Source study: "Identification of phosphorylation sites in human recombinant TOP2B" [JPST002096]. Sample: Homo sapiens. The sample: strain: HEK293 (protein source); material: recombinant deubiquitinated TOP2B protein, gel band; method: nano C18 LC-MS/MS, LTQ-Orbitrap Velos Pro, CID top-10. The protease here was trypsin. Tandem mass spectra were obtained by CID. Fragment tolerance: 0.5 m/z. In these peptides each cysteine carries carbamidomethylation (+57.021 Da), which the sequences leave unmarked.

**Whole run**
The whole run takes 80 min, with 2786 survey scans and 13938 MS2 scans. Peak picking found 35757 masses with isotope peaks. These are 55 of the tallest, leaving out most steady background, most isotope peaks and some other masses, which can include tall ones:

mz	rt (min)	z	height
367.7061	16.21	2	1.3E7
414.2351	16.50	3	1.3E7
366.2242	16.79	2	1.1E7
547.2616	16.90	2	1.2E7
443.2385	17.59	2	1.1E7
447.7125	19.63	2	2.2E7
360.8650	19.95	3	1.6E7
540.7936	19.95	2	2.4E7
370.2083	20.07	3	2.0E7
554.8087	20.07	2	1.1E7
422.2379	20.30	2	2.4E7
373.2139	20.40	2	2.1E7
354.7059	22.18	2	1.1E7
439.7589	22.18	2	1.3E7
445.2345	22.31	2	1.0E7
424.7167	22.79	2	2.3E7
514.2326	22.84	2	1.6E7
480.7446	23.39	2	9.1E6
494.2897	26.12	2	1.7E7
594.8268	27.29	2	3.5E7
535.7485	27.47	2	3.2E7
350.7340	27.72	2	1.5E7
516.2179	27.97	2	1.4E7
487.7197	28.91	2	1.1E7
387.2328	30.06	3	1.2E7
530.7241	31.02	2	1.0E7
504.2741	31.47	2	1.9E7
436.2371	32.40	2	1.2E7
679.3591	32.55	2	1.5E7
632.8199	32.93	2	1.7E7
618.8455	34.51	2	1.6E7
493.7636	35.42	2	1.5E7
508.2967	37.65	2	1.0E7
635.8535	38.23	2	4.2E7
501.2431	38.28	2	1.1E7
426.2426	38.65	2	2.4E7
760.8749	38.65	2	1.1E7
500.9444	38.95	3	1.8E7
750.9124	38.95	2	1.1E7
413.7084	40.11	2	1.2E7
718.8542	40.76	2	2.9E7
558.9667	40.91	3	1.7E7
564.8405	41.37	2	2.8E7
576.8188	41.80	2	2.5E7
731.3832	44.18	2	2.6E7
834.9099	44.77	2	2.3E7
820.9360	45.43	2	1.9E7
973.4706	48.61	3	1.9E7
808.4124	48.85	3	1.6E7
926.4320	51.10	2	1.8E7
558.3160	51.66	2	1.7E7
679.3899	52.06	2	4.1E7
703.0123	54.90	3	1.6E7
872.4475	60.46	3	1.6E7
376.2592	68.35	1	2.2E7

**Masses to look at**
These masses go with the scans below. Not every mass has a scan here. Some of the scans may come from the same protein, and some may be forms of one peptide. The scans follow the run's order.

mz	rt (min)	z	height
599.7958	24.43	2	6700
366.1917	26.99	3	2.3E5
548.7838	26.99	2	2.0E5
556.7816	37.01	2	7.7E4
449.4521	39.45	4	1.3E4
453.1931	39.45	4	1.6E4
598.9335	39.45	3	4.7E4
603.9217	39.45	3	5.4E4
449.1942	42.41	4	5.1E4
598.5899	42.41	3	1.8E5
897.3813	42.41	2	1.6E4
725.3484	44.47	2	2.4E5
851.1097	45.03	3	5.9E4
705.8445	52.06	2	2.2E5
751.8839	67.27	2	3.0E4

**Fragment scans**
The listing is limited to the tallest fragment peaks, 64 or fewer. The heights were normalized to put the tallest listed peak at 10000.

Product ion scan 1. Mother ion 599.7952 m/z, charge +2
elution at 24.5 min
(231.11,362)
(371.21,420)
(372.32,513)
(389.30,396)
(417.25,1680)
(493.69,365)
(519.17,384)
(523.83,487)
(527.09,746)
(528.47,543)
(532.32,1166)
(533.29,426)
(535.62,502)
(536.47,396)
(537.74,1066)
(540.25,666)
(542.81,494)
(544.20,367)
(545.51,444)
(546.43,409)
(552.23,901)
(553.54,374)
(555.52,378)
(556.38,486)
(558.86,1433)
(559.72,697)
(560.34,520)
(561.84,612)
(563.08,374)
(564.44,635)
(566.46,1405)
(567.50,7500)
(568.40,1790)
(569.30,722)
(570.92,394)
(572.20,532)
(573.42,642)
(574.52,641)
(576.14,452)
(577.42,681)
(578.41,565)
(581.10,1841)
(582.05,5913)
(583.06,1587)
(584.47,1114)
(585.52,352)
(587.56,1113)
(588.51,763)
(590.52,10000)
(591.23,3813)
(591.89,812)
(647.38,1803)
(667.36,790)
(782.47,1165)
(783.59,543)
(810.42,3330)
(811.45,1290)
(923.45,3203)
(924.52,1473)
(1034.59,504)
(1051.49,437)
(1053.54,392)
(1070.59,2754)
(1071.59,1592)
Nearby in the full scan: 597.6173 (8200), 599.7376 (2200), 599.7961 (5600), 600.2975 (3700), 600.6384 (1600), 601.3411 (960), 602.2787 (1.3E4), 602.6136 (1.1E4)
Assigned peaks: 417.25: y3 +NQR | 532.32: y4 +D | 647.38: y5 +D | 810.42: y6 +Y | 923.45: y7 +L | 1070.59: y8 +F | 389.30: b3 +KFL | 667.36: b5 +YD | 782.47: b6 +D | 1053.54: y8-NH3 | 371.21: b3-H2O | 372.32: b3-NH3 | 590.52: precursor-H2O(2+) | 533.29: y4+i | 783.59: b6+i | 811.45: y6+i | 924.52: y7+i | 1071.59: y8+i
Best candidate: KFLYDDNQR
ID confidence: 0.99
Competing matches: n/a

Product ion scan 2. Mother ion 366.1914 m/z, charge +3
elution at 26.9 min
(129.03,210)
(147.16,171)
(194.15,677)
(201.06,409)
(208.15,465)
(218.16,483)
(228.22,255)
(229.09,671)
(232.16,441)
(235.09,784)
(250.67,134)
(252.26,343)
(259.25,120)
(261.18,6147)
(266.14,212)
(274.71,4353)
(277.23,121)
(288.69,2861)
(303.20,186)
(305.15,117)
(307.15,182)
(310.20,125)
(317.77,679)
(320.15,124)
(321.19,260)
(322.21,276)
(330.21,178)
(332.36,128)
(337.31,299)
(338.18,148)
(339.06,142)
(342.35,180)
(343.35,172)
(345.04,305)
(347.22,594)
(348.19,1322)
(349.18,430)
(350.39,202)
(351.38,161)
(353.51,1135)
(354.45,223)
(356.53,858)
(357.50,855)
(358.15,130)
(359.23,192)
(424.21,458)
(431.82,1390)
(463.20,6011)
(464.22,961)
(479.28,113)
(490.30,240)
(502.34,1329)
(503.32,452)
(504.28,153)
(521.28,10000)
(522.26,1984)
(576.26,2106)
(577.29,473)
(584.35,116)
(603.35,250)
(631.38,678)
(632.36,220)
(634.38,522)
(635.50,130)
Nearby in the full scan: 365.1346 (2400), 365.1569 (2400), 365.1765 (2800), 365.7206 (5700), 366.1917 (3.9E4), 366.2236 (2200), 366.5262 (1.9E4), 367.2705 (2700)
Assigned peaks: 424.21: y3 +NYK | 521.28: y4 +P | 261.18: y4(2+) | 634.38: y5 +L | 317.77: y5(2+) | 431.82: y7(2+) +PM | 235.09: b2 +PH | 463.20: b4 +PM | 232.16: b4(2+) | 576.26: b5 +L | 288.69: b5(2+) | 337.31: b6(2+) +P | 464.22: b4+i | 522.26: y4+i | 577.29: b5+i | 635.50: y5+i
Best candidate: PHPMLPNYK
ID confidence: 0.99
Competing matches: n/a

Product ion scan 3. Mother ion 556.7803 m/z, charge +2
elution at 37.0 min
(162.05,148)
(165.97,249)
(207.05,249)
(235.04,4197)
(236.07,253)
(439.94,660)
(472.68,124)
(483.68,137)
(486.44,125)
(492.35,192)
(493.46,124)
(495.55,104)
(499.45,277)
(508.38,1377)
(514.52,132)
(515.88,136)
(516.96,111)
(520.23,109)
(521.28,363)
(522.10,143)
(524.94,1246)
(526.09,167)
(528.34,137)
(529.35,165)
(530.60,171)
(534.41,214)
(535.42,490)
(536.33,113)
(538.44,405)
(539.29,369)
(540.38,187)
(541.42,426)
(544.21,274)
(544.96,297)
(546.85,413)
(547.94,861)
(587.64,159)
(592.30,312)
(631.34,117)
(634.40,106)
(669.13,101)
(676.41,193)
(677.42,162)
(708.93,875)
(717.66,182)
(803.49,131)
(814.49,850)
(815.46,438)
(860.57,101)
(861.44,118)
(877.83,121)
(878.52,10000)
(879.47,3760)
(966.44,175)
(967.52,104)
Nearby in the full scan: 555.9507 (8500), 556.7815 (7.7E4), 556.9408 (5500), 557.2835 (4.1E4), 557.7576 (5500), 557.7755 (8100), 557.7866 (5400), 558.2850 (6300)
Relative to scan 2, this peptide measures about 15.99 Da heavier. Shared peaks include that scan's b2 and y4. Shifted by that mass, divided by the ion's charge: that scan's b5 to 592.30, y7(2+) to 439.94.
Assigned peaks: 521.28: y4 | 878.52: y7 +PM[Oxidation]L | 439.94: y7(2+) | 508.38: y8(2+) +H | 235.04: b2 +PH | 592.30: b5 +PM[Oxidation]L | 207.05: a2 | 547.94: precursor-H2O(2+) | 522.10: y4+i | 879.47: y7+i
Best candidate: PHPM[Oxidation]LPNYK
ID confidence: 0.99
Competing matches: n/a

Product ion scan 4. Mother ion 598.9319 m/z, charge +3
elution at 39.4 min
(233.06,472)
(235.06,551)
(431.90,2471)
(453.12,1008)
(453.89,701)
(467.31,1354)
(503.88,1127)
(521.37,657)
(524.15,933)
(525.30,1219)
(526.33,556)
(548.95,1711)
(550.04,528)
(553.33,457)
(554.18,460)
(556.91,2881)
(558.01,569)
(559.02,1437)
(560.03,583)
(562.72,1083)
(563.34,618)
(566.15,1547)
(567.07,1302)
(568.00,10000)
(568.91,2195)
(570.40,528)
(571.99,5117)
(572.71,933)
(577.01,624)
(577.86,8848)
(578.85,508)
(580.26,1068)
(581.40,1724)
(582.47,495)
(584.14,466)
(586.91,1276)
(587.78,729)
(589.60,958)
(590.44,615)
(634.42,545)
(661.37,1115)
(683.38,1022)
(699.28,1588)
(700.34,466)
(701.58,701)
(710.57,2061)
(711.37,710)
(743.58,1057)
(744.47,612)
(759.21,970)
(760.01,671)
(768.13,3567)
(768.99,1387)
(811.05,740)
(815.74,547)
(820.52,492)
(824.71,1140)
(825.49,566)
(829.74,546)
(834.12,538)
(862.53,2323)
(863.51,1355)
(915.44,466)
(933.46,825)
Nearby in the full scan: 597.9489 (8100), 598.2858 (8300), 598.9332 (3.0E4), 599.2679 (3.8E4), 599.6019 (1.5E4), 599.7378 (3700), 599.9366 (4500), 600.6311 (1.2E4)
Compared with scan 2, the neutral mass is about 698.22 Da heavier. Shared peaks include scan 2's y4, y5 and y7(2+). Shifted by that mass, divided by the ion's charge: scan 2's b2 to 933.46 (b8 here), b4(2+) to 581.40 (b10(2+) here).
Assigned peaks: 521.37: y4 | 634.42: y5 +L | 862.53: y7 +PM | 431.90: y7(2+) | 548.95: y9(2+) +PH | 710.57: y12(2+) +GLD[Cation:Ca] | 768.13: y13(2+) +D | 699.28: b6 | 933.46: b8 +PH | 467.31: b8(2+) | 581.40: b10(2+) +PM | 743.58: b13(2+) +LPN | 233.06: a2 | 824.71: y14(2+) or b14(2+) | 700.34: b6+i | 863.51: y7+i
Best candidate: M[Oxidation]LDGLDPHPMLPNYK + a calcium ion in place of two protons (+37.947 Da) (site open)
ID confidence: 0.90
Competing matches: n/a

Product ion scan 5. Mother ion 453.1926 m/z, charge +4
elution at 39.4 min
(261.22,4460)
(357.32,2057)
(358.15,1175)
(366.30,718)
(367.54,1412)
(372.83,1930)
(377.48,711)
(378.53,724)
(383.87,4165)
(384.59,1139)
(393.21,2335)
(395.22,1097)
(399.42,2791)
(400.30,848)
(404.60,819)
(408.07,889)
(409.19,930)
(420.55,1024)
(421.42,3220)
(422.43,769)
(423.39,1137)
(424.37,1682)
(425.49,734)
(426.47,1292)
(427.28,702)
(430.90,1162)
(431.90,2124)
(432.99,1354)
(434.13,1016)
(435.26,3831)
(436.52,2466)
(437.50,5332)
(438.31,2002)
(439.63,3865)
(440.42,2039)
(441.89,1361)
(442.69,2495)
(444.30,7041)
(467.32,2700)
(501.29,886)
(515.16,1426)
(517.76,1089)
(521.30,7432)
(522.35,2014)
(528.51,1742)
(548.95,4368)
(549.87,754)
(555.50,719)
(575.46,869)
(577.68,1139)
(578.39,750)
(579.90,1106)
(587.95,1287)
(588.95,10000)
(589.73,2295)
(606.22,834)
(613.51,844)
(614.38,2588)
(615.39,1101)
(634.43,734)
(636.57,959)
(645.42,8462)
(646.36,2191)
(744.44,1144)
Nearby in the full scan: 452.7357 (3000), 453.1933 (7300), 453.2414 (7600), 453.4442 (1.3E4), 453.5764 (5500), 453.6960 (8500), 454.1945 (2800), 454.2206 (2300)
Assigned peaks: 424.37: y3 +NYK | 521.30: y4 +P | 261.22: y4(2+) | 634.43: y5 +L | 439.63: y7(2+) +PM[Oxidation] | 515.16: b9(2+) | 588.95: b10(2+) +M[Oxidation] | 645.42: b11(2+) +L | 522.35: y4+i
Best candidate: MLDGLDPHPM[Oxidation]LPNYK with an iron(III) ion in place of three protons (+52.911 Da) (unlocalised)
ID confidence: 0.45
Competing matches: M[Oxidation]LDGLDPHPMLPNYK with an iron(III) ion in place of three protons (+52.911 Da) (unlocalised) - 0.40

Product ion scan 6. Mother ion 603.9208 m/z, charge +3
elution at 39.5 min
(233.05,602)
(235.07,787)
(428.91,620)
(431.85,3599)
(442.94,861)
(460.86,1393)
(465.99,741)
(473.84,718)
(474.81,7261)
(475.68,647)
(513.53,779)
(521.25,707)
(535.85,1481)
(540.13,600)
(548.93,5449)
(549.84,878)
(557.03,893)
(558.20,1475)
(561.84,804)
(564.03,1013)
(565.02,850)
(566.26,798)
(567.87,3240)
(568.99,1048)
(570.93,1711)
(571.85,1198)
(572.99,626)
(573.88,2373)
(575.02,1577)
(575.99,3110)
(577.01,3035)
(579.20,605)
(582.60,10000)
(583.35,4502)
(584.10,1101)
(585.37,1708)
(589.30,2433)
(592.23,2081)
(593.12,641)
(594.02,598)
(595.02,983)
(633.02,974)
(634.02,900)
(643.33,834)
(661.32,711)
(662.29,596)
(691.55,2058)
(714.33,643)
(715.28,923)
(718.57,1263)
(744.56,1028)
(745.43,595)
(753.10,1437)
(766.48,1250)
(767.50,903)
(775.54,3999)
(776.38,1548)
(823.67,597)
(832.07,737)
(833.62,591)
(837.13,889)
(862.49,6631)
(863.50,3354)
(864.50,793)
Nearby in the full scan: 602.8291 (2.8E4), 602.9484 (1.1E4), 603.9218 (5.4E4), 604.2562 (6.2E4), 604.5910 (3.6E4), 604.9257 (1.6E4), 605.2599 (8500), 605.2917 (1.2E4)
Compared with scan 4, the neutral mass is about 14.97 Da heavier. Recurring here: scan 4's y4, y7, y7(2+) and y9(2+). Shifted by that mass, divided by the ion's charge: scan 4's b6 to 714.33, b8(2+) to 474.81, y13(2+) to 775.54.
Assigned peaks: 521.25: y4 | 862.49: y7 +PML | 431.85: y7(2+) | 548.93: y9(2+) +PH | 691.55: y12(2+) +GLD | 775.54: y13(2+) +D[Cation:Fe] | 832.07: y14(2+) +L | 428.91: b3 +M[Oxidation]LD[Cation:Fe] | 714.33: b6 +GLD | 474.81: b8(2+) +PH | 233.05: a2 | 863.50: y7+i
Best candidate: M[Oxidation]LDGLDPHPMLPNYK + an iron(III) ion in place of three protons (+52.911 Da) (site open)
ID confidence: 0.90
Competing matches: n/a

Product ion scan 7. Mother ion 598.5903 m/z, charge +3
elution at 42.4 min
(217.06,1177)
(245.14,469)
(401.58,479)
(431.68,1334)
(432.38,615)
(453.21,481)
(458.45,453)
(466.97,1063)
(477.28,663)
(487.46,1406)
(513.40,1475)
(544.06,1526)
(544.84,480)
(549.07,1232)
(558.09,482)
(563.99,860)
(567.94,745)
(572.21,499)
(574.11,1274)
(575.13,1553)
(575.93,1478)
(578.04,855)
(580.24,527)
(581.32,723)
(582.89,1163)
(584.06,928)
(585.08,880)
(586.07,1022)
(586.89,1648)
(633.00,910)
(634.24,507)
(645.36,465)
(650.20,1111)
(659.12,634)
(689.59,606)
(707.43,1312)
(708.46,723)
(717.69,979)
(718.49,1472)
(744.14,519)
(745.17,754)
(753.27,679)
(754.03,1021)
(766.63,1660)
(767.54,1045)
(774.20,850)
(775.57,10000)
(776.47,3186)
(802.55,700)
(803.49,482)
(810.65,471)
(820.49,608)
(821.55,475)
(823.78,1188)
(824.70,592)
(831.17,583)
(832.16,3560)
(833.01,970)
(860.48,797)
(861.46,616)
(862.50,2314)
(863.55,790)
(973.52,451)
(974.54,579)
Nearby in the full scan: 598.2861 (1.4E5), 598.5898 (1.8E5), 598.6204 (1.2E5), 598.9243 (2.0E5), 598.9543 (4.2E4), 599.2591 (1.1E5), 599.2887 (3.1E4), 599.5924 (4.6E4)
Compared with scan 6, the neutral mass is about 15.99 Da lighter. The peaks in common include that scan's y7, y7(2+), y9(2+), y13(2+) and y14(2+). Shifted by that mass, divided by the ion's charge: scan 6's b8(2+) to 466.97.
Assigned peaks: 862.50: y7 | 431.68: y7(2+) | 549.07: y9(2+) +PH | 633.00: y10(2+) +D[Cation:Fe] | 689.59: y11(2+) +L | 717.69: y12(2+) +G | 775.57: y13(2+) +D | 832.16: y14(2+) +L | 245.14: b2 +ML | 466.97: b8(2+) | 217.06: a2 | 863.55: y7+i
Best candidate: MLDGLDPHPMLPNYK + an iron(III) ion in place of three protons (+52.911 Da) (site open)
ID confidence: 0.90
Competing matches: n/a

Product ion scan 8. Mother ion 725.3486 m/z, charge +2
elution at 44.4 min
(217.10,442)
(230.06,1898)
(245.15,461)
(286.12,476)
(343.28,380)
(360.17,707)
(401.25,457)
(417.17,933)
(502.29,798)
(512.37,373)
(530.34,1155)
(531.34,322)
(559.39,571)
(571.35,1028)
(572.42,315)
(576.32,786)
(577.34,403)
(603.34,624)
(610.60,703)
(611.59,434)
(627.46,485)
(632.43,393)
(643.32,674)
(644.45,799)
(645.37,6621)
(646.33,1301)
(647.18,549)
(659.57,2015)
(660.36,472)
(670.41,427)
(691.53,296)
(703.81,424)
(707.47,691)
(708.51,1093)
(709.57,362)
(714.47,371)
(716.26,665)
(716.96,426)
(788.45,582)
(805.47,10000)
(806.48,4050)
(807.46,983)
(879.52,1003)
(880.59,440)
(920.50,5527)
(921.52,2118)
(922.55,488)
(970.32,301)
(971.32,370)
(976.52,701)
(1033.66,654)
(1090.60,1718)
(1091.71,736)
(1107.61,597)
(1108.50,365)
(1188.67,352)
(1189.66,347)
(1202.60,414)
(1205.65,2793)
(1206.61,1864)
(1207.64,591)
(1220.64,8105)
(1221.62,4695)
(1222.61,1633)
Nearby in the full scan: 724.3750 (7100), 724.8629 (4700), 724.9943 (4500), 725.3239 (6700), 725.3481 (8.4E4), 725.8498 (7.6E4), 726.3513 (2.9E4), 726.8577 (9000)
Assigned peaks: 230.06: y2 +PN | 343.28: y3 +L | 571.35: y5 +PM | 708.51: y6 +H | 805.47: y7 +P | 920.50: y8 +D | 1033.66: y9 +L | 1090.60: y10 +G | 1205.65: y11 +D | 603.34: y11(2+) | 245.15: b2 +ML | 360.17: b3 +D | 417.17: b4 +G | 530.34: b5 +L | 645.37: b6 +D | 879.52: b8 +PH | 976.52: b9 +P | 1107.61: b10 +M | 1220.64: b11 +L | 659.57: b12(2+) +P | 788.45: y7-NH3 | 1188.67: y11-NH3 | 512.37: b5-H2O | 627.46: b6-H2O | 1202.60: b11-H2O | 217.10: a2 | 502.29: a5 | 531.34: b5+i | 572.42: y5+i | 646.33: b6+i | 709.57: y6+i | 806.48: y7+i | 880.59: b8+i | 921.52: y8+i | 1091.71: y10+i | 1108.50: b10+i | 1206.61: y11+i | 1221.62: b11+i
Best candidate: MLDGLDPHPMLPN
ID confidence: 0.99
Competing matches: n/a

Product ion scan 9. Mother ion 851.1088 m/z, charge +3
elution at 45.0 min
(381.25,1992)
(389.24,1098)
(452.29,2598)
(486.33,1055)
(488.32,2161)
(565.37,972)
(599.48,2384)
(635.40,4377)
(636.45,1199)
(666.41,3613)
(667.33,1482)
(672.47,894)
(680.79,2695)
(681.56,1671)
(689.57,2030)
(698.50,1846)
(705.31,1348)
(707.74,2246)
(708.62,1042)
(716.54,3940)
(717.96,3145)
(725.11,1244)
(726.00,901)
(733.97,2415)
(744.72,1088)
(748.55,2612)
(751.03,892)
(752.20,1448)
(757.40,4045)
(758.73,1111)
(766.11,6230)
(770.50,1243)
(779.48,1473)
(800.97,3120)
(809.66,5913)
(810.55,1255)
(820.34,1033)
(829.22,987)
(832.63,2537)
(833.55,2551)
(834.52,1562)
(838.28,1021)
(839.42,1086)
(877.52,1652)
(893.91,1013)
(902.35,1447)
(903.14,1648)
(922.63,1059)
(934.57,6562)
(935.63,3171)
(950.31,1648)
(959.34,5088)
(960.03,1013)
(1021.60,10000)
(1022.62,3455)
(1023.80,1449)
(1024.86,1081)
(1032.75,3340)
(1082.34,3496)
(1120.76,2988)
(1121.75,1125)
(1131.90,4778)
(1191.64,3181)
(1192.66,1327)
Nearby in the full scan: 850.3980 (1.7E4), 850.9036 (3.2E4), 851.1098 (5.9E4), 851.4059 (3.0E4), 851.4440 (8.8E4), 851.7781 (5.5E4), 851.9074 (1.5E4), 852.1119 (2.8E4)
Assigned peaks: 389.24: y3 +VDR | 488.32: y4 +V | 635.40: y5 +F | 748.55: y6 +I | 877.52: y7 +E | 934.57: y8 +G | 1021.60: y9 +S | 1120.76: y10 +V | 1191.64: y11 +A | 770.50: b7 | 599.48: b11(2+) | 716.54: b13(2+) +YA | 766.11: b14(2+) +V | 809.66: b15(2+) +S | 838.28: b16(2+) +G | 959.34: b18(2+) +EI | 1032.75: b19(2+) +F | 1082.34: b20(2+) +V | 1131.90: b21(2+) +V | 636.45: y5+i | 935.63: y8+i | 1022.62: y9+i | 1121.75: y10+i | 1192.66: y11+i
Best candidate: KGTIQELGQNQYAVSGEIFVVDR
ID confidence: 0.99
Competing matches: n/a

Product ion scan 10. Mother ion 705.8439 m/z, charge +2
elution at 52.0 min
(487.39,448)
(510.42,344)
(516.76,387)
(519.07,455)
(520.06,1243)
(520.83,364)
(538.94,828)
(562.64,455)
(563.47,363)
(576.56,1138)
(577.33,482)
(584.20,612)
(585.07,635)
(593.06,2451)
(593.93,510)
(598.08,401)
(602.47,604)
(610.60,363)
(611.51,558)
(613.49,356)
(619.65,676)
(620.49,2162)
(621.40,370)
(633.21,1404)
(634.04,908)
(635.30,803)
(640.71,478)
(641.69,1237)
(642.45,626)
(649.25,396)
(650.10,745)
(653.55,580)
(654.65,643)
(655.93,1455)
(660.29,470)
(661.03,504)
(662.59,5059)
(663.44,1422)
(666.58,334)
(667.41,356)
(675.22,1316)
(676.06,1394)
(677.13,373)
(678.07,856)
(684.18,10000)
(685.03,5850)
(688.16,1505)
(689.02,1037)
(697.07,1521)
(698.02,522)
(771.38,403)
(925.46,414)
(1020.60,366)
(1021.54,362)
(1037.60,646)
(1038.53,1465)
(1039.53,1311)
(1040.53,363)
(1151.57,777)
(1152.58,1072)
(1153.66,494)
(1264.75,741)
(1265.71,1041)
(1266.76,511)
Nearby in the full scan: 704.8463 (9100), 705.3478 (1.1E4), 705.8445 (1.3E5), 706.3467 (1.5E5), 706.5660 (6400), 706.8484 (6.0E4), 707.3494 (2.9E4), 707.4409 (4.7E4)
Assigned peaks: 487.39: y4 | 1037.60: y9 | 593.06: y10(2+) +F | 641.69: b6 | 1038.53: b9 +DD[Cation:Fe]N | 1151.57: b10 +L | 1264.75: b11 +L | 697.07: precursor-H2O(2+)
Best candidate: LLFPAVDDNLLK + an iron(III) ion in place of three protons (+52.911 Da) (site open)
ID confidence: 0.40
Competing matches: something unlisted - 0.60

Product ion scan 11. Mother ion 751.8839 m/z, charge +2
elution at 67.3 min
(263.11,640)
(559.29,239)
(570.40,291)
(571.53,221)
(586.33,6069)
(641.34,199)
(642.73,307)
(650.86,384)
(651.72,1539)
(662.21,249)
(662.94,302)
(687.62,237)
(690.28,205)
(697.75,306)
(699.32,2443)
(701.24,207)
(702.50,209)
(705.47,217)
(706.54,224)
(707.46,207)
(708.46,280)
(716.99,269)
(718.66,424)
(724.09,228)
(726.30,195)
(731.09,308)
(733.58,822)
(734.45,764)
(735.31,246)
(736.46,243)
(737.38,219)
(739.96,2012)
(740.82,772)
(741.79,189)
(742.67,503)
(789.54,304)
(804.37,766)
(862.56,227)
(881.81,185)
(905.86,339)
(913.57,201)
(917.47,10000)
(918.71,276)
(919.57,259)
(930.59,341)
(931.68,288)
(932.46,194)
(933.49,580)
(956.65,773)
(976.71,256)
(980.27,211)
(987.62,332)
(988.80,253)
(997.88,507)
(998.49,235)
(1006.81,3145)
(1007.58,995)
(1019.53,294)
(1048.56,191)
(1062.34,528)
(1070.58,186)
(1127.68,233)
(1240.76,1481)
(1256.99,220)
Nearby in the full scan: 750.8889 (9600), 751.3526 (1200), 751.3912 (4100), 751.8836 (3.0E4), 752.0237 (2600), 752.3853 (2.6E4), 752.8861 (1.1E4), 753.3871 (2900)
Assigned peaks: 263.11: y2 +PM[Oxidation] | 586.33: y5 +PII | 699.32: y6 +I | 862.56: y7 +Y | 1048.56: y8 +W | 641.34: b5 | 804.37: b6 +Y | 917.47: b7 +I | 1127.68: b9 +PI | 1240.76: b10 +I
Best candidate: VEPEWYIPIIPM[Oxidation]
ID confidence: 0.98
Competing matches: n/a

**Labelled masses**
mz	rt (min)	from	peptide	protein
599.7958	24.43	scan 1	KFLYDDNQR	TOP2B (or a close relative)
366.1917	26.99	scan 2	PHPMLPNYK	TOP2B
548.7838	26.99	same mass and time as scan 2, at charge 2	PHPMLPNYK	TOP2B
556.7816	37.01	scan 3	PHPM[Oxidation]LPNYK	TOP2B
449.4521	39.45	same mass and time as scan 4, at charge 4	M[Oxidation]LDGLDPHPMLPNYK and a calcium ion in place of two protons (+37.947 Da), position not fixed by the fragments	TOP2B
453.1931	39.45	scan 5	MLDGLDPHPM[Oxidation]LPNYK with an iron(III) ion in place of three protons (+52.911 Da) (unlocalised) (site uncertain)	TOP2B
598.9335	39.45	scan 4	M[Oxidation]LDGLDPHPMLPNYK + a calcium ion in place of two protons (+37.947 Da) (site open)	TOP2B
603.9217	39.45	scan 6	M[Oxidation]LDGLDPHPMLPNYK and an iron(III) ion in place of three protons (+52.911 Da), position not fixed by the fragments	TOP2B
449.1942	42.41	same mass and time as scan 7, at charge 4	MLDGLDPHPMLPNYK + an iron(III) ion in place of three protons (+52.911 Da) (site open)	TOP2B
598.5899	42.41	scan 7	MLDGLDPHPMLPNYK with an iron(III) ion in place of three protons (+52.911 Da); the site is not settled	TOP2B
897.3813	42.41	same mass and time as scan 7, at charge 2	MLDGLDPHPMLPNYK + an iron(III) ion in place of three protons (+52.911 Da) (site open)	TOP2B
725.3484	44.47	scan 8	MLDGLDPHPMLPN	TOP2B
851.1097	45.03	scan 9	KGTIQELGQNQYAVSGEIFVVDR	TOP2B
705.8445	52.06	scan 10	LLFPAVDDNLLK and an iron(III) ion in place of three protons (+52.911 Da), position not fixed by the fragments (only a guess)	TOP2B, if the peptide is right
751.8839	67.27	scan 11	VEPEWYIPIIPM[Oxidation]	TOP2B (or a close relative)

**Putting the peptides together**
- Scans 1, 2, 3, 4, 5, 6, 7, 8, 9 and 11: 6 peptides of DNA topoisomerase 2-beta (TOP2B, Q02880). These scans cover residues 848-868, 900-914 and 917-939 of its 1626 residues. 2 of the peptides could also come from a close relative. Scan 10 may belong here too.